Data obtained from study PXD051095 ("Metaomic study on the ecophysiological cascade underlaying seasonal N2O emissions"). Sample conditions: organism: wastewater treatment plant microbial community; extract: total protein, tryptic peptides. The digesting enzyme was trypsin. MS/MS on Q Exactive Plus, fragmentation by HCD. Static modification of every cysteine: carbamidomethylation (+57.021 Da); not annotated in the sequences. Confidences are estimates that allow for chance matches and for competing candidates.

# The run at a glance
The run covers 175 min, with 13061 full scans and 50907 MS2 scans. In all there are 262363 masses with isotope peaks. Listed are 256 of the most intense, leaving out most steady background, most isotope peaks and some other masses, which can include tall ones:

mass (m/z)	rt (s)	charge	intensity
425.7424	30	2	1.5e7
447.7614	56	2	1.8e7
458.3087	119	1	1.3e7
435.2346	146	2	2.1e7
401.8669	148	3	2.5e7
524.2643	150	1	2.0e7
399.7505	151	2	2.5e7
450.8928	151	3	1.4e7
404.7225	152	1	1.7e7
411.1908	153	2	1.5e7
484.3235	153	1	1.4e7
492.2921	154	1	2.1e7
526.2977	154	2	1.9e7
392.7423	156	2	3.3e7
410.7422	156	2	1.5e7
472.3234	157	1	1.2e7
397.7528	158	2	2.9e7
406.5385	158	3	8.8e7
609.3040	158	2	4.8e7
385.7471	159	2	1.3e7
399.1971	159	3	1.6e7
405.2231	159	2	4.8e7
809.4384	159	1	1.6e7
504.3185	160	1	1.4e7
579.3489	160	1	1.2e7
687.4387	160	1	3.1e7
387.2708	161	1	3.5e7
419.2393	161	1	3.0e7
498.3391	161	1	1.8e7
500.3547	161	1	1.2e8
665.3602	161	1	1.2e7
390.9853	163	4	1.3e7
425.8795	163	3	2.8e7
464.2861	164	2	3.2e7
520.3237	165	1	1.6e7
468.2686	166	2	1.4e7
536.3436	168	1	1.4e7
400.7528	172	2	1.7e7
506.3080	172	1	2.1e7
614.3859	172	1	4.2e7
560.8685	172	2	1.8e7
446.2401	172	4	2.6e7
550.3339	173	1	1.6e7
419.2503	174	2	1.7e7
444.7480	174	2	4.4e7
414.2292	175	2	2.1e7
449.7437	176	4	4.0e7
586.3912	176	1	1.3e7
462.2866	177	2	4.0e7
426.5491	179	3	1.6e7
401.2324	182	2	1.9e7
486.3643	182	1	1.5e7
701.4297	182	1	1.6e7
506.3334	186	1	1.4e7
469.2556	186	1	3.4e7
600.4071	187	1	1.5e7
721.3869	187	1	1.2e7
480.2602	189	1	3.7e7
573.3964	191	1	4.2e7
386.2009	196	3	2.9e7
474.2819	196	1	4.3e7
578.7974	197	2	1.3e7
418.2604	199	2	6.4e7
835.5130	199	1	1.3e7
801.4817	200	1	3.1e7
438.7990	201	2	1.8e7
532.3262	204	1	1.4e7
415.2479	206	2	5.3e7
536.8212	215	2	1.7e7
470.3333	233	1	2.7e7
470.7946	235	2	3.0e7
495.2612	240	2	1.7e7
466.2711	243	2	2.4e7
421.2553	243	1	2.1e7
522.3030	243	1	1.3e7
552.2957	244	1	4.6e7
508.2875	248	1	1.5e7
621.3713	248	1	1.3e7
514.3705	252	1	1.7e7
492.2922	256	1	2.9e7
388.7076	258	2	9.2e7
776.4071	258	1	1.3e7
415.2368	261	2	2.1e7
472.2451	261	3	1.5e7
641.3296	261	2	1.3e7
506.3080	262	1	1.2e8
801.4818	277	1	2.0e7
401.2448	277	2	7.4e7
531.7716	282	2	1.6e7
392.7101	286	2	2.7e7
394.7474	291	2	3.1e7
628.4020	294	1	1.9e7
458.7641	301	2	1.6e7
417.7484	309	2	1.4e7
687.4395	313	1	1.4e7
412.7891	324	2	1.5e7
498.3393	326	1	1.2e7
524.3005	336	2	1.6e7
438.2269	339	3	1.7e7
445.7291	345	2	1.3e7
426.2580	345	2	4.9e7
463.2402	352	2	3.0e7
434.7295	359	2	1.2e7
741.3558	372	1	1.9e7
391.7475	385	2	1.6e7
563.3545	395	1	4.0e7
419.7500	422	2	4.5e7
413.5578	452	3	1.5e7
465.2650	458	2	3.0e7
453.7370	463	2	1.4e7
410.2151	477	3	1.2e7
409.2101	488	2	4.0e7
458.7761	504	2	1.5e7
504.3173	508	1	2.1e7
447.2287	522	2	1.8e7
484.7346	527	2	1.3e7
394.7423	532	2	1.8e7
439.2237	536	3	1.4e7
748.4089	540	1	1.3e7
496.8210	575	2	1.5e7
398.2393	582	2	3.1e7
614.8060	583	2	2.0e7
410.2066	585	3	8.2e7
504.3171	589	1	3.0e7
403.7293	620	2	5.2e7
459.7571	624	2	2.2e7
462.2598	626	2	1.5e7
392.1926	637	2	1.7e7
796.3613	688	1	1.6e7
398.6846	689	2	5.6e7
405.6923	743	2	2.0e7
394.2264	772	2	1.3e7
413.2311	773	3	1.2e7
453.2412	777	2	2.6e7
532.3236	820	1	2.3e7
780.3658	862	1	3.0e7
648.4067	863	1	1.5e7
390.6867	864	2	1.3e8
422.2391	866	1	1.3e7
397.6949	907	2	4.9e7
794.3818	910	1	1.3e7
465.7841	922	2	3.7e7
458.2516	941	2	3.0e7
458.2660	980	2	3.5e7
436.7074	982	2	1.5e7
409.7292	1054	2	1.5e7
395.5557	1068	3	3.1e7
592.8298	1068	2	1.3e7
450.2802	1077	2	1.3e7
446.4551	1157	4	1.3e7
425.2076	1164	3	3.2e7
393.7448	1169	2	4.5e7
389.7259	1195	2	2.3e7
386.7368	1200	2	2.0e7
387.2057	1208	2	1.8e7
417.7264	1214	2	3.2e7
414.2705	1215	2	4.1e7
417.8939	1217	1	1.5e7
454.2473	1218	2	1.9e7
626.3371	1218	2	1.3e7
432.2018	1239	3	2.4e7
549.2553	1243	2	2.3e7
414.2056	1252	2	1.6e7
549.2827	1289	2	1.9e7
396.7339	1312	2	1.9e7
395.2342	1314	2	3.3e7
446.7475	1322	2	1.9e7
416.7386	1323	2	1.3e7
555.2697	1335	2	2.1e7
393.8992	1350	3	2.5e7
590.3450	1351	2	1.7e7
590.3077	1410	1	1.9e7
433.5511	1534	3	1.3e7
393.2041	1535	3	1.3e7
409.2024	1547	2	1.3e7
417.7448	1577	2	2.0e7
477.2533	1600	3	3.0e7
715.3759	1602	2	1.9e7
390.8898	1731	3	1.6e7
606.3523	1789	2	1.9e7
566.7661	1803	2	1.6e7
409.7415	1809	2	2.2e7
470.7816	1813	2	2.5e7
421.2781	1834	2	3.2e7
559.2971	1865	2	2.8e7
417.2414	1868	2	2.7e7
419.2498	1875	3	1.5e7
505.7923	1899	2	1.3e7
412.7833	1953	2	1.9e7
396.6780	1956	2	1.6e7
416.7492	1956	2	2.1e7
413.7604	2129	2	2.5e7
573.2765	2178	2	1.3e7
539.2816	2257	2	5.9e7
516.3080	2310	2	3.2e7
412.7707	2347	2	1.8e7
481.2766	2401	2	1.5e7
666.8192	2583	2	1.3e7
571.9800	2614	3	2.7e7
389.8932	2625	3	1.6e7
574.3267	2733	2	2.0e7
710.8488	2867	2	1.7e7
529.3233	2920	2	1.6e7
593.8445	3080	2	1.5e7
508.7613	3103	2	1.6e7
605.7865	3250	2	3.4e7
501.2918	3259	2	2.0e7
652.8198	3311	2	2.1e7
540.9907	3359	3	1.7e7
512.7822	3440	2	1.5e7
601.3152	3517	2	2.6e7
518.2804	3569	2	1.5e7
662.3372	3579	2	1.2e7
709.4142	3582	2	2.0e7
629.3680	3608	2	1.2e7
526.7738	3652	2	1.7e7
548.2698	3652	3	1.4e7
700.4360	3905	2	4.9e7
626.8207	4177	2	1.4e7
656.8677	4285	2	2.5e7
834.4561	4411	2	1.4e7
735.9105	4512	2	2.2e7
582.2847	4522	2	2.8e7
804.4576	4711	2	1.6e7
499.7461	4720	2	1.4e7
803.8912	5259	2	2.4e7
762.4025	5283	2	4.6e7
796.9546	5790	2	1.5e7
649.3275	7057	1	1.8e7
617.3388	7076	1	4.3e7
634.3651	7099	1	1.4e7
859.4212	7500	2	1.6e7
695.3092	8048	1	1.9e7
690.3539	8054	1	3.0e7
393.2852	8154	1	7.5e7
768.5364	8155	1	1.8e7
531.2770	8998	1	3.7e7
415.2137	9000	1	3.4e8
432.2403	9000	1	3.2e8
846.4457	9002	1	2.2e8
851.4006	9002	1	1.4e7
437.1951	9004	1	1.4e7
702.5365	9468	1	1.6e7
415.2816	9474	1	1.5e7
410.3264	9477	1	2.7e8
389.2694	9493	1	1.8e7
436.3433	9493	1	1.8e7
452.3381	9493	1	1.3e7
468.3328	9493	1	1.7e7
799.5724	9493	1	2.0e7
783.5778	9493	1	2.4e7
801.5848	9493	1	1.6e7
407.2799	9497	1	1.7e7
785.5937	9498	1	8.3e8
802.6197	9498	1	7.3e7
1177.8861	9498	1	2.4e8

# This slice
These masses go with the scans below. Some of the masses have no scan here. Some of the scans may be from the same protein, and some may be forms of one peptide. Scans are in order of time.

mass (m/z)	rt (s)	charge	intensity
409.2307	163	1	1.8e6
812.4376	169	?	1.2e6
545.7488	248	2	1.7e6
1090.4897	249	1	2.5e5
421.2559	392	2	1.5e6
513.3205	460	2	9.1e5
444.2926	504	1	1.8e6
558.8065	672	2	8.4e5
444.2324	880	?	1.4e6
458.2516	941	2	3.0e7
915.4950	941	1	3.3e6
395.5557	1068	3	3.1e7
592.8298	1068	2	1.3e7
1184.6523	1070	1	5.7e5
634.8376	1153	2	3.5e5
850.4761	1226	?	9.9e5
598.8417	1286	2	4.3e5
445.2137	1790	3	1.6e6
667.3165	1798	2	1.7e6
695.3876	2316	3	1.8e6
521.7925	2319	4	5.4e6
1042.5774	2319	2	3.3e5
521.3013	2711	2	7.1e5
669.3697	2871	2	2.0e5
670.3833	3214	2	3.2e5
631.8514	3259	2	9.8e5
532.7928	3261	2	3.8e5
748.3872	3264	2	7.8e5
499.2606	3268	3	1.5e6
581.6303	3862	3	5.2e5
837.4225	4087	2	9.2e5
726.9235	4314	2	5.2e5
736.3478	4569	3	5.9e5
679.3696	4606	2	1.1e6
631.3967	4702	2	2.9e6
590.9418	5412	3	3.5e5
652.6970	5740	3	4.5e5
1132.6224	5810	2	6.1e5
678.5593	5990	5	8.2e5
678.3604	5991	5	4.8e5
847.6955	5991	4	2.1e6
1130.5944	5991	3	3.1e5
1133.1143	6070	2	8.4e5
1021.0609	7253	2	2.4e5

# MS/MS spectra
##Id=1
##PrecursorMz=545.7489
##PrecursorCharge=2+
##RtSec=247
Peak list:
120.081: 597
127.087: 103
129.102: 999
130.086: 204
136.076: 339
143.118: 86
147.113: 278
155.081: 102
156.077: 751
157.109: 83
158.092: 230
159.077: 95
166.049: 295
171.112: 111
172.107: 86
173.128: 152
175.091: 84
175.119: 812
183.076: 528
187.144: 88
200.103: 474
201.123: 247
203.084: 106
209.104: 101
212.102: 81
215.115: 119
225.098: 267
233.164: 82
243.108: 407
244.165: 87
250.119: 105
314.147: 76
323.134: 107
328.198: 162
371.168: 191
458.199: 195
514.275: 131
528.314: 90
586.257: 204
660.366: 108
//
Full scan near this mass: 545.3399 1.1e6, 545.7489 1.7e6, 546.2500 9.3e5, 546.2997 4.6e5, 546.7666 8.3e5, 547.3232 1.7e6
Ion assignments: 156.077 -> y1+ | 243.108 -> y2+ | 314.147 -> y3+ | 371.168 -> y4+ | 458.199 -> y5+ | 586.257 -> y7+ | 200.103 -> b2+ | 225.098 -> y2-H2O+ | 183.076 -> b2-NH3+ | 172.107 -> a2+ | 159.077 -> int. TG | 120.081 -> immonium F
Candidate: AQTGFGASGASH
Est. probability: 0.98
From: Cation/acetate symporter ActP (ACCUM_4282, A0A5S4EH68, Candidatus Accumulibacter)

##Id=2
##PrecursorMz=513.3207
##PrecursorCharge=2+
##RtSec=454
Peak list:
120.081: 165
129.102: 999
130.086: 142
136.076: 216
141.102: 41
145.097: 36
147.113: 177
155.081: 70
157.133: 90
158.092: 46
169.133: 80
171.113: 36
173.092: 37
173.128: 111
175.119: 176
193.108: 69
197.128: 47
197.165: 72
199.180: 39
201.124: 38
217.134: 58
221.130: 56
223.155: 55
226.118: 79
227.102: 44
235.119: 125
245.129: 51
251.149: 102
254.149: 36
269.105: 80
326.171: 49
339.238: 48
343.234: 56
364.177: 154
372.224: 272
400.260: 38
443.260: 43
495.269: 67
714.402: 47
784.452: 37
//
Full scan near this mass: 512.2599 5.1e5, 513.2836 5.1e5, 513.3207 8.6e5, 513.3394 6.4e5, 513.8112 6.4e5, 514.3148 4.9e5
Ion assignments: 147.113 -> y1+ | 372.224 -> y4+ | 443.260 -> y5+ | 784.452 -> y8+ | 129.102 -> y1-H2O+ | 130.086 -> y1-NH3+ | 201.124 -> y2-NH3+
Candidate: KLIEVAPGAK
Est. probability: 0.85
Not ruled out: anything else (0.15)
From: Copper-containing nitrite reductase (SAMN05421510_10377, A0A1H9F0A7, Nitrosomonas ureae)

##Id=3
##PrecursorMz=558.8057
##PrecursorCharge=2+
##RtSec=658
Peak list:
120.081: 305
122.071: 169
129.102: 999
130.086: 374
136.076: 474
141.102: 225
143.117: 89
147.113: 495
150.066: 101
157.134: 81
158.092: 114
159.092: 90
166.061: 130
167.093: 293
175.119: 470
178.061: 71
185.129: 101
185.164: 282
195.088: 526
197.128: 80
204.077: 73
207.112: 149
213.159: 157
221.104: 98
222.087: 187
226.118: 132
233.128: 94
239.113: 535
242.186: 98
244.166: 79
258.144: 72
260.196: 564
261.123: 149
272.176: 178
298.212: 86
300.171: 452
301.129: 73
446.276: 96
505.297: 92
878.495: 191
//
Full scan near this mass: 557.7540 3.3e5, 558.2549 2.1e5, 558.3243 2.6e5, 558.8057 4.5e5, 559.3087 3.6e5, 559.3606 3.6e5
Ion assignments: 147.113 -> y1+ | 260.196 -> y2+ | 505.297 -> y5+ | 878.495 -> y8+ | 239.113 -> b2+ | 129.102 -> y1-H2O+ | 130.086 -> y1-NH3+ | 242.186 -> y2-H2O+ | 221.104 -> b2-H2O+ | 136.076 -> immonium Y
Candidate: THPYISTGLK
Est. probability: 0.90
From: Diaminopimelate decarboxylase (lysA, A0A0K2G781, Nitrospira moscoviensis)

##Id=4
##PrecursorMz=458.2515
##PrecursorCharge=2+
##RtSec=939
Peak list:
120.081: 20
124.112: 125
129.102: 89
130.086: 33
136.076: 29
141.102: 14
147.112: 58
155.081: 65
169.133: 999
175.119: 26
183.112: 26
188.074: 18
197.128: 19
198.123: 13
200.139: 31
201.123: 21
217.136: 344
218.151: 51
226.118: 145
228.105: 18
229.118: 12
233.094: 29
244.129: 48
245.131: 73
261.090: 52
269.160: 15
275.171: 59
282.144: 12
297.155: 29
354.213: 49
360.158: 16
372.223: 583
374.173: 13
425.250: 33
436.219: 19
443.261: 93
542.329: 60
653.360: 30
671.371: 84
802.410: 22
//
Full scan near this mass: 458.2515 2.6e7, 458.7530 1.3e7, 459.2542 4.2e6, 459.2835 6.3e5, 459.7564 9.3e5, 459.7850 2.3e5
Ion assignments: 147.112 -> y1+ | 218.151 -> y2+ | 275.171 -> y3+ | 372.223 -> y4+ | 443.261 -> y5+ | 542.329 -> y6+ | 671.371 -> y7+ | 802.410 -> y8+ | 245.131 -> b2+ | 374.173 -> b3+ | 129.102 -> y1-H2O+ | 130.086 -> y1-NH3+ | 200.139 -> y2-H2O+ | 201.123 -> y2-NH3+ | 354.213 -> y4-H2O+ | 653.360 -> y7-H2O+ | 217.136 -> a2+ | 155.081 -> int. PG | 226.118 -> int. APG | 229.118 -> int. EV | 233.094 -> int. ME-CO | 261.090 -> int. ME | 297.155 -> int. APGA | 360.158 -> int. MEV
Candidate: LMEVAPGAK
Est. probability: 0.99
From: a variant or close relative of Copper-containing nitrite reductase (SAMN05421510_10377, A0A1H9F0A7, Nitrosomonas ureae)

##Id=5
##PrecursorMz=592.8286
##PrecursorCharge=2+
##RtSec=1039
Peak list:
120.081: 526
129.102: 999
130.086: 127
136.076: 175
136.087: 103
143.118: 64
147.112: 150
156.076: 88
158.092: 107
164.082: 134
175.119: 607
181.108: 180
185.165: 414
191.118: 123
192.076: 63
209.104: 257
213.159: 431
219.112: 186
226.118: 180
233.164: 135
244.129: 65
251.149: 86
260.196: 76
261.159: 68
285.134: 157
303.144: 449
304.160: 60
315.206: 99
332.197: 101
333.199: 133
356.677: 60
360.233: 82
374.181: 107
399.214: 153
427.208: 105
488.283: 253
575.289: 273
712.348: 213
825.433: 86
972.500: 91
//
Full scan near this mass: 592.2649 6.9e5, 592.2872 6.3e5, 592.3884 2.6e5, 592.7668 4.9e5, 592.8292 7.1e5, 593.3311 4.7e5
Ion assignments: 175.119 -> y1+ | 575.289 -> y5+ | 712.348 -> y6+ | 356.677 -> y6++ | 825.433 -> y7+ | 972.500 -> y8+ | 213.159 -> b2+ | 158.092 -> y1-NH3+ | 185.165 -> a2+ | 120.081 -> immonium F
Candidate: VLFIHSQANR
Est. probability: 0.99
From: Copper-containing nitrite reductase (SAMN05421510_10377, A0A1H9F0A7, Nitrosomonas ureae)

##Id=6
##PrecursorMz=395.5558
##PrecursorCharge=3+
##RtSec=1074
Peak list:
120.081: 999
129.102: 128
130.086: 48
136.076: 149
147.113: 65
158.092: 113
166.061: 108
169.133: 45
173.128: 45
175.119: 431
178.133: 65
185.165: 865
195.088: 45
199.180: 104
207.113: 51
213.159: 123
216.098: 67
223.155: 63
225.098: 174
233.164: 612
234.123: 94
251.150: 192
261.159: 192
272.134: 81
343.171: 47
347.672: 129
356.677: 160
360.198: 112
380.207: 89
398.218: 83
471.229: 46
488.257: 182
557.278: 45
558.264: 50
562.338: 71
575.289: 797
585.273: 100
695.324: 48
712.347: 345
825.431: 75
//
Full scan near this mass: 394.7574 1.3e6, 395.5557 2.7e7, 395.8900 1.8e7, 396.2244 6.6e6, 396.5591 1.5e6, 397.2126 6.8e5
Same neutral mass as scan 5, at another charge. Shared peaks include scan 5's b2+, y1+, y5+, y6+, y6++ and y7+.
Ion assignments: 175.119 -> y1+ | 360.198 -> y3+ | 488.257 -> y4+ | 575.289 -> y5+ | 712.347 -> y6+ | 356.677 -> y6++ | 825.431 -> y7+ | 213.159 -> b2+ | 158.092 -> y1-NH3+ | 272.134 -> y2-NH3+ | 343.171 -> y3-NH3+ | 471.229 -> y4-NH3+ | 557.278 -> y5-H2O+ | 558.264 -> y5-NH3+ | 695.324 -> y6-NH3+ | 347.672 -> y6-H2O++ | 185.165 -> a2+ | 216.098 -> int. SQ | 223.155 -> int. IH-CO | 225.098 -> int. HS | 233.164 -> int. LF-CO | 251.150 -> int. IH | 261.159 -> int. LF | 398.218 -> int. FIH | 120.081 -> immonium F
Candidate: VLFIHSQANR
Est. probability: 0.99
From: Copper-containing nitrite reductase (SAMN05421510_10377, A0A1H9F0A7, Nitrosomonas ureae)

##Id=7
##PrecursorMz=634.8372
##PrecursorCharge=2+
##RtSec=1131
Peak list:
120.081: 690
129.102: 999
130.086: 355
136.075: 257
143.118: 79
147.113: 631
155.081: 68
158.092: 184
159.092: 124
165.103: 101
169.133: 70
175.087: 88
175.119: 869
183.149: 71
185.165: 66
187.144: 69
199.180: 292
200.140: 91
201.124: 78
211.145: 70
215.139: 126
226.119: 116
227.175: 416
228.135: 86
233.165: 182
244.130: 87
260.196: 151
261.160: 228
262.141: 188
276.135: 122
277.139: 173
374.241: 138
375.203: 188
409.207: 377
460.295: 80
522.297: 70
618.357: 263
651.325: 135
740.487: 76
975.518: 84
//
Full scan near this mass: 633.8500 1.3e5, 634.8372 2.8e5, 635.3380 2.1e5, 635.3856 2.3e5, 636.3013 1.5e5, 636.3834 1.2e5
Ion assignments: 175.119 -> y1+ | 618.357 -> y6+ | 975.518 -> y9+ | 651.325 -> b5+ | 158.092 -> y1-NH3+ | 277.139 -> b2-NH3+
Candidate: HRIEDALSATR
Est. probability: 0.90
From: Chaperonin GroEL (groEL, R4YZL1, Candidatus Neomicrothrix)

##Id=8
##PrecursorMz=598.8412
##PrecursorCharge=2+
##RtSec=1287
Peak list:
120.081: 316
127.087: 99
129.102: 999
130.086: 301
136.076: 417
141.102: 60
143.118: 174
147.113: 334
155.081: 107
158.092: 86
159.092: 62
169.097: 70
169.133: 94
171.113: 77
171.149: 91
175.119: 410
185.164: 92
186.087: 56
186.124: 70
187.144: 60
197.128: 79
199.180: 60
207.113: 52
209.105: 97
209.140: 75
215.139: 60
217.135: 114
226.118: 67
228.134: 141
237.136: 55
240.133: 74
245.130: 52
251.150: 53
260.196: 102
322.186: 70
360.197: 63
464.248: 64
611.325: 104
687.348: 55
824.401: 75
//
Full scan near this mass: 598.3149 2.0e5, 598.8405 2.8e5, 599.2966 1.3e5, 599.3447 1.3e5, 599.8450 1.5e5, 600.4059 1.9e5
Ion assignments: 147.113 -> y1+ | 260.196 -> y2+ | 186.124 -> b2+ | 251.150 -> b5++ | 687.348 -> b7+ | 824.401 -> b8+ | 129.102 -> y1-H2O+ | 130.086 -> y1-NH3+ | 169.097 -> b2-NH3+ | 322.186 -> int. AHL | 120.081 -> immonium F
Candidate: KGPFADAHLIK
Est. probability: 0.99
From: Small ribosomal subunit protein uS19 (rpsS, A0A5S4EL55, Candidatus Accumulibacter)

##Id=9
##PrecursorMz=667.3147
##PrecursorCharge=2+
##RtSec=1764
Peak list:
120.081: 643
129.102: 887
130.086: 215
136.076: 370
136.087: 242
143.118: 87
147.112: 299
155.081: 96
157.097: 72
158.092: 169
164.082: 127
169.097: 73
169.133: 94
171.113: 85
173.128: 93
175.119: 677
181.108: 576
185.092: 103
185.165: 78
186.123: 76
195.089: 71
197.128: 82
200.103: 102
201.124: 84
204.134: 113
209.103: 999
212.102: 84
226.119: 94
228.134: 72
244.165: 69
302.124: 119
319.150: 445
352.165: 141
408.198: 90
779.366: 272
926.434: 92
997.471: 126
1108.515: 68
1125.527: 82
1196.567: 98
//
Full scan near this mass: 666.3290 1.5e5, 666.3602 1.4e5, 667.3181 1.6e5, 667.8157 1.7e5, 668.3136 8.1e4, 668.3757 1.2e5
Ion assignments: 175.119 -> y1+ | 779.366 -> y7+ | 926.434 -> y8+ | 997.471 -> y9+ | 1125.527 -> y10+ | 1196.567 -> y11+ | 209.103 -> b2+ | 408.198 -> b4+ | 158.092 -> y1-NH3+ | 319.150 -> b3-H2O+ | 181.108 -> a2+ | 157.097 -> int. PS-CO | 185.092 -> int. PS | 200.103 -> int. AQ | 120.081 -> immonium F
Candidate: HAQAFPSFGSER
Est. probability: 0.99
From: Pyruvate:ferredoxin oxidoreductase, gamma subunit (ACCUM_3593, A0A5S4EP37, Candidatus Accumulibacter)

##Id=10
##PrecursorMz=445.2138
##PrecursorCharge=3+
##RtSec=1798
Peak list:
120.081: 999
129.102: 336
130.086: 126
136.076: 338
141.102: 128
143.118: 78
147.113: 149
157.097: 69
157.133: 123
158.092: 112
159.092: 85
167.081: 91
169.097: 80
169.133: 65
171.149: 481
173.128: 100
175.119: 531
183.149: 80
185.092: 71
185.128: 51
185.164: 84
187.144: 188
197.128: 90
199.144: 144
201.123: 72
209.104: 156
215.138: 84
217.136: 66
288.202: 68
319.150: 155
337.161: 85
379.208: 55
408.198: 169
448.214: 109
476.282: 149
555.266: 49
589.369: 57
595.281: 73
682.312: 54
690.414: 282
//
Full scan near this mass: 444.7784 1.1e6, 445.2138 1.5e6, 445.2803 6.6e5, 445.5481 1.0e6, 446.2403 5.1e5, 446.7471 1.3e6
The same neutral mass as scan 9, in a different charge state. Recurring here: scan 9's b2+, b4+ and y1+.
Ion assignments: 175.119 -> y1+ | 448.214 -> y4+ | 595.281 -> y5+ | 682.312 -> y6+ | 209.104 -> b2+ | 337.161 -> b3+ | 408.198 -> b4+ | 555.266 -> b5+ | 158.092 -> y1-NH3+ | 319.150 -> b3-H2O+ | 120.081 -> immonium F
Candidate: HAQAFPSFGSER
Est. probability: 0.99
From: Pyruvate:ferredoxin oxidoreductase, gamma subunit (ACCUM_3593, A0A5S4EP37, Candidatus Accumulibacter)

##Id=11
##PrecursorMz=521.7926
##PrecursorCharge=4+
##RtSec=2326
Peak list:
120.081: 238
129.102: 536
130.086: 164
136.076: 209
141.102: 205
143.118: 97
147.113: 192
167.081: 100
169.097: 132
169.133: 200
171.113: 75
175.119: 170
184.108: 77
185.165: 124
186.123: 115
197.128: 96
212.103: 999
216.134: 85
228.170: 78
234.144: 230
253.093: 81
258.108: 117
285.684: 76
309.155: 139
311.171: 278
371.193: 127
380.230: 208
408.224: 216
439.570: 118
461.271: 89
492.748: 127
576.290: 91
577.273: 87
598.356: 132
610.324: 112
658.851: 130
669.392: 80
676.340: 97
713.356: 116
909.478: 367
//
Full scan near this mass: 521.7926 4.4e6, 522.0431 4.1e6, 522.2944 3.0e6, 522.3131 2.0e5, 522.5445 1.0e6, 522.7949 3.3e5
Ion assignments: 147.113 -> y1+ | 234.144 -> y2+ | 461.271 -> y4+ | 713.356 -> y6+ | 909.478 -> y8+ | 610.324 -> y11++ | 658.851 -> y12++ | 439.570 -> y12+++ | 228.170 -> b2+ | 598.356 -> b5+ | 129.102 -> y1-H2O+ | 130.086 -> y1-NH3+ | 216.134 -> y2-H2O+ | 309.155 -> int. PPN | 311.171 -> int. PNV | 371.193 -> int. QEL | 408.224 -> int. PPNV | 577.273 -> int. PVHDQ | 676.340 -> int. PVHDQV
Candidate: VKQELVAPPNVPVHDQVSK
Est. probability: 0.99
From: a variant or close relative of Copper-containing nitrite reductase (SAMN05421510_10377, A0A1H9F0A7, Nitrosomonas ureae)

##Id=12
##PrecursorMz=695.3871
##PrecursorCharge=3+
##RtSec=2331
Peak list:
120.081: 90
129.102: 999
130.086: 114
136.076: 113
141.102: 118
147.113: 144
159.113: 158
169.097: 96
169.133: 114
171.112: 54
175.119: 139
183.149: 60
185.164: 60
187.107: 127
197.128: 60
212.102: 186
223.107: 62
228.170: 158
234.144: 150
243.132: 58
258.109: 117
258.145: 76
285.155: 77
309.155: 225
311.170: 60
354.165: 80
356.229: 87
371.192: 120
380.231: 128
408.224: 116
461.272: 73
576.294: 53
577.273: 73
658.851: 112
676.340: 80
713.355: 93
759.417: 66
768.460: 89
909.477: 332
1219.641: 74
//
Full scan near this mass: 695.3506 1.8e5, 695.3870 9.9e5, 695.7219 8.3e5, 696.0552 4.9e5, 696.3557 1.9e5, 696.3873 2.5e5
The same neutral mass as scan 11, at another charge and at about the same time. Shared peaks include scan 11's b2+, y1+, y2+, y4+, y6+, y8+ and y12++.
Ion assignments: 147.113 -> y1+ | 234.144 -> y2+ | 461.272 -> y4+ | 576.294 -> y5+ | 713.355 -> y6+ | 909.477 -> y8+ | 1219.641 -> y11+ | 658.851 -> y12++ | 228.170 -> b2+ | 356.229 -> b3+ | 768.460 -> b7+ | 129.102 -> y1-H2O+ | 130.086 -> y1-NH3+ | 309.155 -> int. PPN | 311.170 -> int. PNV | 371.192 -> int. QEL | 408.224 -> int. PPNV | 577.273 -> int. PVHDQ | 676.340 -> int. PVHDQV
Candidate: VKQELVAPPNVPVHDQVSK
Est. probability: 0.99
From: a variant or close relative of Copper-containing nitrite reductase (SAMN05421510_10377, A0A1H9F0A7, Nitrosomonas ureae)

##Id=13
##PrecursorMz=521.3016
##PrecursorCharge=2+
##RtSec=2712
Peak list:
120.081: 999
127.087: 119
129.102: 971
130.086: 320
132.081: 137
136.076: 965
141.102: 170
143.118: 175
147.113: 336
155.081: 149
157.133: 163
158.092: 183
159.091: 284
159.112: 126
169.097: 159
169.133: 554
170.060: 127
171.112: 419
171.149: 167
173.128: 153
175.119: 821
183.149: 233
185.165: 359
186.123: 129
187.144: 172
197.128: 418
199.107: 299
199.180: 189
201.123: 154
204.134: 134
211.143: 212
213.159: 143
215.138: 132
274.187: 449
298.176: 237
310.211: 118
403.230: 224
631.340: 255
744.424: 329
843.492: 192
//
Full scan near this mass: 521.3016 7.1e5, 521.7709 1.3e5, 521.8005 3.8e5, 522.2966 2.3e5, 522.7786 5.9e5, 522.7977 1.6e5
Ion assignments: 175.119 -> y1+ | 274.187 -> y2+ | 403.230 -> y3+ | 631.340 -> y5+ | 744.424 -> y6+ | 843.492 -> y7+ | 199.107 -> b2+ | 298.176 -> b3+ | 158.092 -> y1-NH3+ | 171.112 -> a2+ | 310.211 -> int. PVI
Candidate: TPVILDEVR
Est. probability: 0.99
From: Aconitate hydratase B (ACCUM_2991, A0A5S4EQ30, Candidatus Accumulibacter)

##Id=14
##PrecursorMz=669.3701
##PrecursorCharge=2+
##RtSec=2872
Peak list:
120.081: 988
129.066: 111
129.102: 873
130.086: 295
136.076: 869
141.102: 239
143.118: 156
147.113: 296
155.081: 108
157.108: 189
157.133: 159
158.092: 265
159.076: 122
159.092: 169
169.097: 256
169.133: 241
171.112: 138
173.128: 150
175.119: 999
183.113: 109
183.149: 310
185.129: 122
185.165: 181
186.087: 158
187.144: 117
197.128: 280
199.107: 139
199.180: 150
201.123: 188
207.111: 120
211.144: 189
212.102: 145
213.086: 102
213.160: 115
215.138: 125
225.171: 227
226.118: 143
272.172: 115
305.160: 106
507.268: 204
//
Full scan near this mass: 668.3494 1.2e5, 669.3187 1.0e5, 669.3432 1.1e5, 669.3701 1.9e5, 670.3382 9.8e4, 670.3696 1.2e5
Ion assignments: 175.119 -> y1+ | 507.268 -> y4+ | 157.108 -> y1-H2O+ | 158.092 -> y1-NH3+ | 305.160 -> y2-NH3+ | 120.081 -> immonium F | 136.076 -> immonium Y
Candidate: RIYGVLEGQFR
Est. probability: 0.60
Not ruled out: anything else (0.40)
From: Small ribosomal subunit protein uS4 (rpsD, A0ABX1TYX7, Candidatus Accumulibacter), if the peptide is right

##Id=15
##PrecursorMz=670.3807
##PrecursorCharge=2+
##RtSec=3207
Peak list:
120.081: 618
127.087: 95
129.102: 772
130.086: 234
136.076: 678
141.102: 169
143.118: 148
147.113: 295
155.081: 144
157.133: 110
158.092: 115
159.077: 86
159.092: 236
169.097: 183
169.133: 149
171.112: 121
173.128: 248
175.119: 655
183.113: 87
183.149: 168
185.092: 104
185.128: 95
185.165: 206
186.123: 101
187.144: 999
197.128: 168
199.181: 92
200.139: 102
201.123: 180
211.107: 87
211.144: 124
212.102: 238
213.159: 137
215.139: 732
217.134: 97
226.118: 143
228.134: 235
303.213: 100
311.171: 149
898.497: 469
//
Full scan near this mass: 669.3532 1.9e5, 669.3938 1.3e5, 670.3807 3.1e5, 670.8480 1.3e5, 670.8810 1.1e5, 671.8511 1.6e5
Ion assignments: 175.119 -> y1+ | 898.497 -> y8+ | 215.139 -> b2+ | 158.092 -> y1-NH3+ | 197.128 -> b2-H2O+ | 187.144 -> a2+
Candidate: TLVQPGEEVVLR
Est. probability: 0.55
Not ruled out: anything else (0.45)
From: Copper-containing nitrite reductase (SAMN05421510_10377, A0A1H9F0A7, Nitrosomonas ureae), if the peptide is right

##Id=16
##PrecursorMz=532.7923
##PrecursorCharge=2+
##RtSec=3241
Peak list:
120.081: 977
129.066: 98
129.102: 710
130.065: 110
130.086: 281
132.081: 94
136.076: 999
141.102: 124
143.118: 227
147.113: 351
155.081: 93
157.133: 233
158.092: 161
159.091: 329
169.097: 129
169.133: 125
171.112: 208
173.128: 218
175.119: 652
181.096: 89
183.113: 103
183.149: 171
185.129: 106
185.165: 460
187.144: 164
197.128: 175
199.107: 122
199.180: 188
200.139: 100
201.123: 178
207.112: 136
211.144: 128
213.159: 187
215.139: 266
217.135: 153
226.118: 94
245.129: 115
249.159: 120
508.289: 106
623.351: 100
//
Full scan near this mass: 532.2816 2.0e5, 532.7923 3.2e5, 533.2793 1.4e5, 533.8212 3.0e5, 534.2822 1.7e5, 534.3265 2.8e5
Ion assignments: 175.119 -> y1+ | 623.351 -> y5+ | 158.092 -> y1-NH3+ | 215.139 -> a2+ | 120.081 -> immonium F
Candidate: ELPTFISTR at M+1
Est. probability: 0.25
Not ruled out: anything else (0.75)
From: a variant or close relative of Aconitate hydratase B (ACCUM_2991, A0A5S4EQ30, Candidatus Accumulibacter), if the peptide is right

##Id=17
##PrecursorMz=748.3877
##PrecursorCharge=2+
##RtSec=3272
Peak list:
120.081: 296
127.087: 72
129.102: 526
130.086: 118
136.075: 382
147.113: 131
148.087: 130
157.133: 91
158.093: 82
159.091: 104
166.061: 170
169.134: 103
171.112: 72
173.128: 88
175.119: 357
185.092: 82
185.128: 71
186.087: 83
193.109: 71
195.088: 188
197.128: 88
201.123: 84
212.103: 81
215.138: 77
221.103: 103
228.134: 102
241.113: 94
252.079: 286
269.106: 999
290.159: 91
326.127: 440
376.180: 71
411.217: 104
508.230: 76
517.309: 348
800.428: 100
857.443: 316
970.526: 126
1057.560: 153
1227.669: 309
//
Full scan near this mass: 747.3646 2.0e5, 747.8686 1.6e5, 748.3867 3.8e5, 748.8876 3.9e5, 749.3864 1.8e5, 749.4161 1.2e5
Ion assignments: 175.119 -> y1+ | 517.309 -> y5+ | 800.428 -> y8+ | 857.443 -> y9+ | 970.526 -> y10+ | 1057.560 -> y11+ | 1227.669 -> y13+ | 269.106 -> b2+ | 326.127 -> b3+ | 158.093 -> y1-NH3+ | 508.230 -> b5-H2O+ | 241.113 -> a2+ | 157.133 -> int. LA-CO | 171.112 -> int. GL | 173.128 -> int. LS-CO | 185.128 -> int. LA | 195.088 -> int. HG | 201.123 -> int. LS
Candidate: MHGLSLGPADLAASR
Est. probability: 0.99
From: CoA ester lyase (E4Q23_06820, A0ABX1TTB2, Candidatus Accumulibacter)

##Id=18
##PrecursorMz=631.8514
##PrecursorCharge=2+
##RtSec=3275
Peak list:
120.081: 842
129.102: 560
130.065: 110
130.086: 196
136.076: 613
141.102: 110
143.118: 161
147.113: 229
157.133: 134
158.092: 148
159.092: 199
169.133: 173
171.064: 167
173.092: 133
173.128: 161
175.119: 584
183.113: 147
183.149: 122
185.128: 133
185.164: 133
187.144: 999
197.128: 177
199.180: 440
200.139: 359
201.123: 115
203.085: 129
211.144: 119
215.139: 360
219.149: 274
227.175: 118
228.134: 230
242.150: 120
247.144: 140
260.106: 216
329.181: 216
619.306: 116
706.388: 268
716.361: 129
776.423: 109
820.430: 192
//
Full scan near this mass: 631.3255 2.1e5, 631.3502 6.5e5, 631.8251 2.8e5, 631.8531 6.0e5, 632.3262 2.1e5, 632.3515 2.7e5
Ion assignments: 175.119 -> y1+ | 706.388 -> y6+ | 820.430 -> y7+ | 215.139 -> b2+ | 329.181 -> b3+ | 158.092 -> y1-NH3+ | 197.128 -> b2-H2O+ | 187.144 -> a2+ | 136.076 -> immonium Y
Candidate: TININPSIAYR at M+1
Est. probability: 0.50
Not ruled out: TINLNPSIAYR at M+1 (0.50)
Mass alone cannot separate the I and L versions.
From: Transporter (E4Q23_20915, A0ABX1U0I2, Candidatus Accumulibacter)

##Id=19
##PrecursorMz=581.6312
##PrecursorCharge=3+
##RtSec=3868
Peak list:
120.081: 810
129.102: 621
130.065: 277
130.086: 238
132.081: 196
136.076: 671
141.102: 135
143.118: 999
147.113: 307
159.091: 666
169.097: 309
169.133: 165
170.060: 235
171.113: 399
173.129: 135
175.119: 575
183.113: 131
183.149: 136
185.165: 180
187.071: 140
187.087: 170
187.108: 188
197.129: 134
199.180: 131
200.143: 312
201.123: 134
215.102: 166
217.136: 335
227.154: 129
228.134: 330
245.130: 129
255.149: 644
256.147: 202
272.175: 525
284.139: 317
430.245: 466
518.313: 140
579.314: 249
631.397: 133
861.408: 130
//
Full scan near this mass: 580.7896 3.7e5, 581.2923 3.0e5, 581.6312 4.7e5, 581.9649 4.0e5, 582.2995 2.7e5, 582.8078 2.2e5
Ion assignments: 147.113 -> y1+ | 579.314 -> y5+ | 171.113 -> b2+ | 228.134 -> b3+ | 129.102 -> y1-H2O+ | 130.086 -> y1-NH3+ | 143.118 -> a2+ | 200.143 -> a3+ | 120.081 -> immonium F | 136.076 -> immonium Y
Candidate: GLGLGADGYMTKPFSTK
Est. probability: 0.70
Not ruled out: anything else (0.30)
From: Response regulator receiver protein in cluster with DNA polymerase III epsilon subunit (ACCUM_3086, A0A5S4EQ41, Candidatus Accumulibacter), if the peptide is right

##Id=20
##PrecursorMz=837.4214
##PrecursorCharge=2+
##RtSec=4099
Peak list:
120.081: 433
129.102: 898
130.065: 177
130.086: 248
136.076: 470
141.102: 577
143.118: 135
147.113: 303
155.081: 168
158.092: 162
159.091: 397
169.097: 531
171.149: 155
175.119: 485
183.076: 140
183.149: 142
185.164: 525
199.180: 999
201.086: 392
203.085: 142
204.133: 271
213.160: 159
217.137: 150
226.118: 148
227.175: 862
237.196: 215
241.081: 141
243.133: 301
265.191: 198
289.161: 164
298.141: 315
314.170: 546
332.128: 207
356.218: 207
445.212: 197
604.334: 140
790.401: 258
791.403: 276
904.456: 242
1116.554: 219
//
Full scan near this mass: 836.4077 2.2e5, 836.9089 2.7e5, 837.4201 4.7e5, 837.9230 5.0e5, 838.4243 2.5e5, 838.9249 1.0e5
Ion assignments: 147.113 -> y1+ | 204.133 -> y2+ | 604.334 -> y6+ | 1116.554 -> y12+ | 227.175 -> b2+ | 356.218 -> b3+ | 129.102 -> y1-H2O+ | 130.086 -> y1-NH3+ | 199.180 -> a2+ | 314.170 -> int. LEA | 332.128 -> int. EAM | 445.212 -> int. LEAM
Candidate: ILEAMPDGSGVATIDGK
Est. probability: 0.90
From: CoA ester lyase (E4Q23_06820, A0ABX1TTB2, Candidatus Accumulibacter)

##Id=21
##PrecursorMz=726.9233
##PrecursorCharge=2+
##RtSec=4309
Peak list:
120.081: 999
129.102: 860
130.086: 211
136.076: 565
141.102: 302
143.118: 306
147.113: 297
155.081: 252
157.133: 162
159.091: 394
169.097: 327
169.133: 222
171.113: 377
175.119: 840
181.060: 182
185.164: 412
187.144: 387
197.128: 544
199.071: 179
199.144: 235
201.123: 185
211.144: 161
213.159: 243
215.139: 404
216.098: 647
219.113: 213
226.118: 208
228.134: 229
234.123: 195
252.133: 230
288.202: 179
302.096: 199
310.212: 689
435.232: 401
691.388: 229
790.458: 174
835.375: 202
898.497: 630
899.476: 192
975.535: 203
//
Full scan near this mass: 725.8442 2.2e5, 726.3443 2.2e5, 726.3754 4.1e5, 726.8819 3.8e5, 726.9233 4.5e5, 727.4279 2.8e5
Ion assignments: 175.119 -> y1+ | 288.202 -> y2+ | 898.497 -> y8+ | 215.139 -> b2+ | 197.128 -> b2-H2O+ | 310.212 -> b3-H2O+ | 187.144 -> a2+
Candidate: LTLVQPGEEVVLR
Est. probability: 0.80
Not ruled out: anything else (0.20)
From: Copper-containing nitrite reductase (SAMN05421510_10377, A0A1H9F0A7, Nitrosomonas ureae), if the peptide is right

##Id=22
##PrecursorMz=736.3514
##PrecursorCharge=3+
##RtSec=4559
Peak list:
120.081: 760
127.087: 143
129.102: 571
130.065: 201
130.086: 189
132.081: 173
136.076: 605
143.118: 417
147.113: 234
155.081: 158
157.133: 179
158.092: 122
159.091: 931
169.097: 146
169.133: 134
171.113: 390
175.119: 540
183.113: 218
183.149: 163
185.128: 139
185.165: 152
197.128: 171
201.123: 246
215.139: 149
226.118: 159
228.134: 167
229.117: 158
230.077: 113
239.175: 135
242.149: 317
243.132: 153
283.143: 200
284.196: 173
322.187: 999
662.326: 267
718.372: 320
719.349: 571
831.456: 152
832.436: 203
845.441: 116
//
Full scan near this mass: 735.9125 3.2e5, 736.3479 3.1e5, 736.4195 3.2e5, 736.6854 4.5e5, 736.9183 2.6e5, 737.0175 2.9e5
Ion assignments: 175.119 -> y1+ | 322.187 -> y2+ | 283.143 -> y4++ | 662.326 -> y5+ | 719.349 -> y6+ | 832.436 -> y7+ | 229.117 -> b2+ | 158.092 -> y1-NH3+ | 201.123 -> a2+ | 127.087 -> int. GP-CO | 143.118 -> int. IG-CO | 155.081 -> int. GP | 157.133 -> int. AI-CO | 171.113 -> int. IG | 185.128 -> int. AI | 226.118 -> int. PQ | 230.077 -> int. ND | 242.149 -> int. AIG | 120.081 -> immonium F | 159.091 -> immonium W
Candidate: LDWSDQTKNDTAIGPQDFR
Est. probability: 0.90
From: Putative Nitrate reductase, gamma subunit (NIDE3278, D8PI81, Nitrospira defluvii)

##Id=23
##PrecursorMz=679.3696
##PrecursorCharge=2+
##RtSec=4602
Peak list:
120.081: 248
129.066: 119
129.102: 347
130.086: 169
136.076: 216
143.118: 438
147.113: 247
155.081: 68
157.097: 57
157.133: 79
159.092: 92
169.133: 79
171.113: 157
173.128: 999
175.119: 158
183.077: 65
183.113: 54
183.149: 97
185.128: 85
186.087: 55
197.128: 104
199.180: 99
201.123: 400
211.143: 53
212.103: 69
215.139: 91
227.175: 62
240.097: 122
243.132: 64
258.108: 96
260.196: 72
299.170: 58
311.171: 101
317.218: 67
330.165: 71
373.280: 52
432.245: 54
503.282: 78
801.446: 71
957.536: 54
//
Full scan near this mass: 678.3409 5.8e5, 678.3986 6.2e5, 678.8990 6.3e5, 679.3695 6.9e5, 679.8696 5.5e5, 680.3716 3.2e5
Ion assignments: 147.113 -> y1+ | 317.218 -> y3+ | 432.245 -> y4+ | 503.282 -> y5+ | 801.446 -> y8+ | 957.536 -> y10+ | 201.123 -> b2+ | 330.165 -> b3+ | 129.102 -> y1-H2O+ | 130.086 -> y1-NH3+ | 183.113 -> b2-H2O+ | 173.128 -> a2+ | 240.097 -> int. EAG-H2O | 258.108 -> int. EAG | 299.170 -> int. NAL
Candidate: SLEAGVNALADAVK
Est. probability: 0.99
From: Chaperonin GroEL (groEL, R4YZL1, Candidatus Neomicrothrix)

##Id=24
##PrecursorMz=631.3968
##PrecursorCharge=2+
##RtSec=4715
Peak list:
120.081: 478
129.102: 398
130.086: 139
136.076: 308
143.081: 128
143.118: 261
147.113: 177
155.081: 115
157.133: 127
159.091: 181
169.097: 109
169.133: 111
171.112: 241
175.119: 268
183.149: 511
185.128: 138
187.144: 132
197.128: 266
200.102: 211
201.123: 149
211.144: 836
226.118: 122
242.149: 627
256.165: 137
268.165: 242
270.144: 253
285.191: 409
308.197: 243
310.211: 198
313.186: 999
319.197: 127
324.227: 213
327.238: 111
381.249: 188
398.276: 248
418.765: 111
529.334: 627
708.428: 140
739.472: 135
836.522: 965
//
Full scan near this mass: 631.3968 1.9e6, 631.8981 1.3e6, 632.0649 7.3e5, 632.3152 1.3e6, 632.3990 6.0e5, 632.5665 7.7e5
Ion assignments: 147.113 -> y1+ | 319.197 -> y3+ | 529.334 -> y5+ | 739.472 -> y7+ | 836.522 -> y8+ | 418.765 -> y8++ | 143.081 -> b2+ | 256.165 -> b3+ | 313.186 -> b4+ | 129.102 -> y1-H2O+ | 130.086 -> y1-NH3+ | 201.123 -> y2-NH3+ | 285.191 -> a4+ | 242.149 -> int. ALG | 268.165 -> int. GIP | 308.197 -> int. IPP | 324.227 -> int. LPL | 381.249 -> int. LGIP
Candidate: AALGIPPLPLTAK
Est. probability: 0.99
From: Aconitate hydratase B (ACCUM_2991, A0A5S4EQ30, Candidatus Accumulibacter)

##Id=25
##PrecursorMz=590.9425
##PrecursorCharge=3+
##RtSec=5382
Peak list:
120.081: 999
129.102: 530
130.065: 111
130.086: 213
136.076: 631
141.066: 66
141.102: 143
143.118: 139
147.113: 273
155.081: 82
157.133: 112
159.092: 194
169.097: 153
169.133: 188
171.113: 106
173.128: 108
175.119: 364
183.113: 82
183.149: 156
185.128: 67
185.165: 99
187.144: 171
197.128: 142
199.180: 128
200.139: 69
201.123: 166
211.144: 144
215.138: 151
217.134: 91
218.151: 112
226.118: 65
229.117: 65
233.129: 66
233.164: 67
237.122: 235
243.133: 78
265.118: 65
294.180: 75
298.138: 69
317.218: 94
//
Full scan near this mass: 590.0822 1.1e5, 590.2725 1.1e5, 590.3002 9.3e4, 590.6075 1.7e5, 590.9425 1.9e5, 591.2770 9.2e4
Ion assignments: 147.113 -> y1+ | 218.151 -> y2+ | 317.218 -> y3+ | 265.118 -> b2+ | 129.102 -> y1-H2O+ | 130.086 -> y1-NH3+ | 200.139 -> y2-H2O+ | 201.123 -> y2-NH3+ | 237.122 -> a2+ | 298.138 -> int. PAE | 136.076 -> immonium Y
Candidate: TYGSPAEGMADMLEVAK at M+1
Est. probability: 0.65
Not ruled out: anything else (0.35)
From: a variant or close relative of Copper-containing nitrite reductase (SAMN05421510_10377, A0A1H9F0A7, Nitrosomonas ureae), if the peptide is right

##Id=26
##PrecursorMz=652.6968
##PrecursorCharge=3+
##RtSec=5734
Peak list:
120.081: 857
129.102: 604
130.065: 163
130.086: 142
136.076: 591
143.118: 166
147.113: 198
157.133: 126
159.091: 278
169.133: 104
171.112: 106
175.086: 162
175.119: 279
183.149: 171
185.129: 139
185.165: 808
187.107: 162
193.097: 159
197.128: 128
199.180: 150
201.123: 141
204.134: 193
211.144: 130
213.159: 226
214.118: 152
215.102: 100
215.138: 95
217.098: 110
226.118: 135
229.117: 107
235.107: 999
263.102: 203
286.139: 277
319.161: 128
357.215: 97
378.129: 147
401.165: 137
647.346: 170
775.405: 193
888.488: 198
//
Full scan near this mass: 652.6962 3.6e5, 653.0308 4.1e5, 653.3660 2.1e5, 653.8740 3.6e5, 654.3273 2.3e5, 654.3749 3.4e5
Ion assignments: 175.119 -> y1+ | 647.346 -> y6+ | 775.405 -> y7+ | 888.488 -> y8+ | 213.159 -> b2+ | 185.165 -> a2+
Candidate: VLDGLDVLDKIQSVQTGR
Est. probability: 0.90
From: Peptidyl-prolyl cis-trans isomerase (BN381_50060, R4Z2G6, Candidatus Neomicrothrix)

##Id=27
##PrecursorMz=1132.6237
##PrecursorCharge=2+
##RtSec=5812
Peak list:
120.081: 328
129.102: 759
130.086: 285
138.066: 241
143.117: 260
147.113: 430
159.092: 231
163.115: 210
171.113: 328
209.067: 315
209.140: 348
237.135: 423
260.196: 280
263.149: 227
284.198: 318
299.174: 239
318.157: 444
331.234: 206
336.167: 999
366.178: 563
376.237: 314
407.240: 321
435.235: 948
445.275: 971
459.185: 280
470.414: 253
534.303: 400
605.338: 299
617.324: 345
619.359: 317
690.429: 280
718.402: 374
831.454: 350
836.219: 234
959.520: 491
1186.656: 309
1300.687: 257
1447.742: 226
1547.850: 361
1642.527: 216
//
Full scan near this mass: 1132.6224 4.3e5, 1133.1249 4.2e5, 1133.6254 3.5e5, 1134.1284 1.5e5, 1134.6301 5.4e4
Ion assignments: 147.113 -> y1+ | 260.196 -> y2+ | 331.234 -> y3+ | 445.275 -> y4+ | 617.324 -> y6+ | 831.454 -> y8+ | 959.520 -> y10+ | 1186.656 -> y13+ | 1300.687 -> y14+ | 1447.742 -> y15+ | 171.113 -> b2+ | 284.198 -> b3+ | 619.359 -> b6+ | 129.102 -> y1-H2O+ | 130.086 -> y1-NH3+ | 143.117 -> a2+ | 299.174 -> int. NAL | 318.157 -> int. PTH-H2O | 336.167 -> int. PTH | 435.235 -> int. PTHV | 534.303 -> int. PTHVV | 120.081 -> immonium F
Candidate: GLIPTHVVFNGAVGAITGDNALK
Est. probability: 0.99
From: Copper-containing nitrite reductase (SAMN05421510_10377, A0A1H9F0A7, Nitrosomonas ureae)

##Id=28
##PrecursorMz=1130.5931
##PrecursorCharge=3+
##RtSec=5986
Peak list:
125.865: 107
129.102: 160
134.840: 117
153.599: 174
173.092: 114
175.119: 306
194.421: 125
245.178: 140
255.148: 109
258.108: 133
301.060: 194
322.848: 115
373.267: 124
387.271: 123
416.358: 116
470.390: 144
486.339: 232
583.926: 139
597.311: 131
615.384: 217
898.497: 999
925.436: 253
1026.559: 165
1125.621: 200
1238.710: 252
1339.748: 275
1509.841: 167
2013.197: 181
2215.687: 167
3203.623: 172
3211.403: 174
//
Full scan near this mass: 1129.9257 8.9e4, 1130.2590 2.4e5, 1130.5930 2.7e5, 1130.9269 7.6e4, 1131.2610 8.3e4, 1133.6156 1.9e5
Ion assignments: 175.119 -> y1+ | 387.271 -> y3+ | 486.339 -> y4+ | 615.384 -> y5+ | 898.497 -> y8+ | 1026.559 -> y9+ | 1125.621 -> y10+ | 1238.710 -> y11+ | 1339.748 -> y12+ | 925.436 -> b9+ | 258.108 -> b3-H2O+ | 173.092 -> int. AT
Candidate: SSTLAHNVDFHAATGALGGAGLTLVQPGEEVVLR at M+2
Est. probability: 0.90
From: Copper-containing nitrite reductase (SAMN05421510_10377, A0A1H9F0A7, Nitrosomonas ureae)

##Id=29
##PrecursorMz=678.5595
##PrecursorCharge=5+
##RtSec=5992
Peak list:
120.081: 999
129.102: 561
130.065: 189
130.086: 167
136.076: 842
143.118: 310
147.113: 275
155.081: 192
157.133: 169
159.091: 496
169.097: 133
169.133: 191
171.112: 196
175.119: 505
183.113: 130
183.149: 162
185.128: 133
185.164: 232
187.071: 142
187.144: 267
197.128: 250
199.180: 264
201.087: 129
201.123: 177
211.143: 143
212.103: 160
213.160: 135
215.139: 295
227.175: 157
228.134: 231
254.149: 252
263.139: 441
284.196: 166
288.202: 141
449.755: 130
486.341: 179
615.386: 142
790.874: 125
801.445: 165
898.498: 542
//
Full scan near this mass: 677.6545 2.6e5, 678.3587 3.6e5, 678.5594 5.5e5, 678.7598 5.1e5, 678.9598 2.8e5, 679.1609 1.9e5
Ion assignments: 175.119 -> y1+ | 288.202 -> y2+ | 486.341 -> y4+ | 615.386 -> y5+ | 801.445 -> y7+ | 898.498 -> y8+ | 449.755 -> y8++ | 790.874 -> b16++ | 228.134 -> int. LGG | 120.081 -> immonium F
Candidate: SSTLAHNVDFHAATGALGGAGLTLVQPGEEVVLR at M+1
Est. probability: 0.60
Not ruled out: anything else (0.40)
From: Copper-containing nitrite reductase (SAMN05421510_10377, A0A1H9F0A7, Nitrosomonas ureae), if the peptide is right

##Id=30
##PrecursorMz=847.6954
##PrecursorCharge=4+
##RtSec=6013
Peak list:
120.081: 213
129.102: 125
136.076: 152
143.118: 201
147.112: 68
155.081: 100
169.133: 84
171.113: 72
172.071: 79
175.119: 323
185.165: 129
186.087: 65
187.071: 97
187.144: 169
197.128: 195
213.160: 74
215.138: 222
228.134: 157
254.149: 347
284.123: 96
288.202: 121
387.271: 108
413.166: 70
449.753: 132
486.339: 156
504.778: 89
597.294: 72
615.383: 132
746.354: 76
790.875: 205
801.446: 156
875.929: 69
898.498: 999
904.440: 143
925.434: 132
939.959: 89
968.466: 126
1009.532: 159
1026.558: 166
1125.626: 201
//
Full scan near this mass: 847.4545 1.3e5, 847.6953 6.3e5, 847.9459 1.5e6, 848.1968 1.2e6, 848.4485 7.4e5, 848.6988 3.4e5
Ion assignments: 175.119 -> y1+ | 288.202 -> y2+ | 387.271 -> y3+ | 486.339 -> y4+ | 615.383 -> y5+ | 801.446 -> y7+ | 898.498 -> y8+ | 449.753 -> y8++ | 1026.558 -> y9+ | 1125.626 -> y10+ | 597.294 -> b6+ | 925.434 -> b9+ | 790.875 -> b16++ | 875.929 -> b18++ | 904.440 -> b19++ | 939.959 -> b20++ | 968.466 -> b21++ | 1009.532 -> y9-NH3+ | 504.778 -> y9-H2O++ | 746.354 -> b15-H2O++ | 143.118 -> int. LG-CO | 155.081 -> int. PG | 171.113 -> int. LG | 185.165 -> int. LV-CO | 186.087 -> int. GGA | 187.071 -> int. GE | 187.144 -> int. TL-CO | 197.128 -> int. TL-H2O | 213.160 -> int. LV | 215.138 -> int. TL | 228.134 -> int. VQ | 284.123 -> int. PGE | 413.166 -> int. PGEE | 120.081 -> immonium F
Candidate: SSTLAHNVDFHAATGALGGAGLTLVQPGEEVVLR
Est. probability: 0.90
From: Copper-containing nitrite reductase (SAMN05421510_10377, A0A1H9F0A7, Nitrosomonas ureae)

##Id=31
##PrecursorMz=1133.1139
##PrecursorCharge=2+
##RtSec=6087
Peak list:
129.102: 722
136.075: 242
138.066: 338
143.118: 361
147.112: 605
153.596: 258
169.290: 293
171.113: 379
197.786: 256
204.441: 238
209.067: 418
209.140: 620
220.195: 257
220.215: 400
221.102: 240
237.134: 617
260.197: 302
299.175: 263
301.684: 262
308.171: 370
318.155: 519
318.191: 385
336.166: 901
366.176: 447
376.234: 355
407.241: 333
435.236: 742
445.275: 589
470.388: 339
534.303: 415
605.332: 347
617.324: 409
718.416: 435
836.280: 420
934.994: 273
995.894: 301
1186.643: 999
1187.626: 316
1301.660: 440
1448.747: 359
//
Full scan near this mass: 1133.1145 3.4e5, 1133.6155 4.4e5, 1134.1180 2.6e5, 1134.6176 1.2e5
Against scan 27, this peptide measures about 0.98 Da heavier. Recurring here: that scan's b2+, y1+, y2+, y4+, y6+ and y13+. Shifted by that mass: scan 27's y14+ to 1301.660, y15+ to 1448.747.
Ion assignments: 147.112 -> y1+ | 260.197 -> y2+ | 445.275 -> y4+ | 617.324 -> y6+ | 1186.643 -> y13+ | 1301.660 -> y14+ | 1448.747 -> y15+ | 171.113 -> b2+ | 718.416 -> b7+ | 129.102 -> y1-H2O+ | 143.118 -> a2+ | 318.155 -> int. PTH-H2O | 336.166 -> int. PTH | 435.236 -> int. PTHV | 534.303 -> int. PTHVV
Candidate: GLIPTHVVFN[+0.9840]GAVGAITGDNALK
Est. probability: 0.70
Not ruled out: anything else (0.30)
From: Copper-containing nitrite reductase (SAMN05421510_10377, A0A1H9F0A7, Nitrosomonas ureae), if the peptide is right

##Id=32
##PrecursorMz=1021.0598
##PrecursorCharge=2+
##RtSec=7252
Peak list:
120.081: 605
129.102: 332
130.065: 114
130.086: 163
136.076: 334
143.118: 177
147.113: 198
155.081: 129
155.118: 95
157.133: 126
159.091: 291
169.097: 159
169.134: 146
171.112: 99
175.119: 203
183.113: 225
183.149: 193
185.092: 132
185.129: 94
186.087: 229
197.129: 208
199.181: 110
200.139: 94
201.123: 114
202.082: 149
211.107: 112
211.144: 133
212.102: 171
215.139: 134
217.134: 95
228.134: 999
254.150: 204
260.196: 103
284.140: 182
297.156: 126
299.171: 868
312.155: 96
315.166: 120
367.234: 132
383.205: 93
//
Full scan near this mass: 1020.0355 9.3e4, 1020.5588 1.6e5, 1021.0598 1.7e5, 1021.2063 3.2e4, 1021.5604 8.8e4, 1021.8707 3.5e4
Ion assignments: -
Candidate: none found

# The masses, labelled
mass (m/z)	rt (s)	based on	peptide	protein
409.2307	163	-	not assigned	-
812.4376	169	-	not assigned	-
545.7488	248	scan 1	AQTGFGASGASH	Cation/acetate symporter ActP (A0A5S4EH68)
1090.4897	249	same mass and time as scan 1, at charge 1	AQTGFGASGASH	Cation/acetate symporter ActP (A0A5S4EH68)
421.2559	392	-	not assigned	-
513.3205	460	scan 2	KLIEVAPGAK	Copper-containing nitrite reductase (A0A1H9F0A7)
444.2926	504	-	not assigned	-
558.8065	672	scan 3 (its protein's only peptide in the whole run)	THPYISTGLK	lysA (rests on one peptide)
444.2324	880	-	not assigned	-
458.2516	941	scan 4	LMEVAPGAK	a variant or close relative of Copper-containing nitrite reductase (A0A1H9F0A7)
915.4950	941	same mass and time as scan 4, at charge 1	LMEVAPGAK	a variant or close relative of Copper-containing nitrite reductase (A0A1H9F0A7)
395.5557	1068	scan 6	VLFIHSQANR	Copper-containing nitrite reductase (A0A1H9F0A7)
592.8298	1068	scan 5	VLFIHSQANR	Copper-containing nitrite reductase (A0A1H9F0A7)
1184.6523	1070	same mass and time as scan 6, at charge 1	VLFIHSQANR	Copper-containing nitrite reductase (A0A1H9F0A7)
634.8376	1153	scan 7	HRIEDALSATR	groEL
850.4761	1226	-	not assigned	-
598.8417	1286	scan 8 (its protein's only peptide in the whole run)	KGPFADAHLIK	rpsS (rests on one peptide)
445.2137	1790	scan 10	HAQAFPSFGSER	Pyruvate:ferredoxin oxidoreductase, gamma subunit (A0A5S4EP37)
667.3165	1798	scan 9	HAQAFPSFGSER	Pyruvate:ferredoxin oxidoreductase, gamma subunit (A0A5S4EP37)
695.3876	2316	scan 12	VKQELVAPPNVPVHDQVSK	a variant or close relative of Copper-containing nitrite reductase (A0A1H9F0A7)
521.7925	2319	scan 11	VKQELVAPPNVPVHDQVSK	a variant or close relative of Copper-containing nitrite reductase (A0A1H9F0A7)
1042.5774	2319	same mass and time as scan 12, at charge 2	VKQELVAPPNVPVHDQVSK	a variant or close relative of Copper-containing nitrite reductase (A0A1H9F0A7)
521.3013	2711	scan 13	TPVILDEVR	Aconitate hydratase B (A0A5S4EQ30)
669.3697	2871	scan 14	RIYGVLEGQFR (uncertain)	rpsD, if the peptide is right
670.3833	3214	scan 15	TLVQPGEEVVLR (uncertain)	Copper-containing nitrite reductase (A0A1H9F0A7), if the peptide is right
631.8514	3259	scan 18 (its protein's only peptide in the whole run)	TININPSIAYR at M+1 (I or L uncertain)	Transporter (A0ABX1U0I2) (rests on one peptide)
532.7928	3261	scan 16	ELPTFISTR at M+1 (only a guess)	a variant or close relative of Aconitate hydratase B (A0A5S4EQ30), if the peptide is right
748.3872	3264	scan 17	MHGLSLGPADLAASR	CoA ester lyase (A0ABX1TTB2)
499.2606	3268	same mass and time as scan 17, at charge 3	MHGLSLGPADLAASR	CoA ester lyase (A0ABX1TTB2)
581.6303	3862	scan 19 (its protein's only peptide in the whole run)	GLGLGADGYMTKPFSTK (uncertain)	Response regulator receiver protein in cluster with DNA polymerase III epsilon subunit (A0A5S4EQ41), if the peptide is right (rests on one peptide)
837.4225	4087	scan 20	ILEAMPDGSGVATIDGK	CoA ester lyase (A0ABX1TTB2)
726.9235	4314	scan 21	LTLVQPGEEVVLR (uncertain)	Copper-containing nitrite reductase (A0A1H9F0A7), if the peptide is right
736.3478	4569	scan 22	LDWSDQTKNDTAIGPQDFR	Putative Nitrate reductase, gamma subunit (D8PI81)
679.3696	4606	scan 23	SLEAGVNALADAVK	groEL
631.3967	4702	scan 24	AALGIPPLPLTAK	Aconitate hydratase B (A0A5S4EQ30)
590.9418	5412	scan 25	TYGSPAEGMADMLEVAK at M+1 (uncertain)	a variant or close relative of Copper-containing nitrite reductase (A0A1H9F0A7), if the peptide is right
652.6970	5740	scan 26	VLDGLDVLDKIQSVQTGR	Peptidyl-prolyl cis-trans isomerase (R4Z2G6)
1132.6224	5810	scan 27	GLIPTHVVFNGAVGAITGDNALK	Copper-containing nitrite reductase (A0A1H9F0A7)
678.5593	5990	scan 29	SSTLAHNVDFHAATGALGGAGLTLVQPGEEVVLR at M+1 (uncertain)	Copper-containing nitrite reductase (A0A1H9F0A7), if the peptide is right
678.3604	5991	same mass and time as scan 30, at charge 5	SSTLAHNVDFHAATGALGGAGLTLVQPGEEVVLR	Copper-containing nitrite reductase (A0A1H9F0A7)
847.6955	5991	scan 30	SSTLAHNVDFHAATGALGGAGLTLVQPGEEVVLR	Copper-containing nitrite reductase (A0A1H9F0A7)
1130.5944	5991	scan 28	SSTLAHNVDFHAATGALGGAGLTLVQPGEEVVLR at M+2	Copper-containing nitrite reductase (A0A1H9F0A7)
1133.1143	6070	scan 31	GLIPTHVVFN[+0.9840]GAVGAITGDNALK (uncertain)	Copper-containing nitrite reductase (A0A1H9F0A7), if the peptide is right
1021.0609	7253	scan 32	not assigned	-

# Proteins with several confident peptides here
- Scans 2, 4, 5, 6, 11, 12, 27, 28 and 30: 6 peptides of Copper-containing nitrite reductase (SAMN05421510_10377, A0A1H9F0A7, Nitrosomonas ureae) or of its close relatives. Scans 15, 21, 25, 29 and 31 may belong here too.
- Scans 7 and 23: 2 peptides of Chaperonin GroEL (groEL, R4YZL1, Candidatus Neomicrothrix). These scans cover residues 14-27 and 392-402 of its 546 residues.
- Scans 13 and 24: 2 peptides of Aconitate hydratase B (ACCUM_2991, A0A5S4EQ30, Candidatus Accumulibacter). These scans cover residues 13-25 and 333-341 of its 868 residues. Scan 16 may belong here too.
- Scans 17 and 20: 2 peptides of CoA ester lyase (E4Q23_06820, A0ABX1TTB2, Candidatus Accumulibacter). These scans cover residues 174-188 and 298-314 of its 347 residues.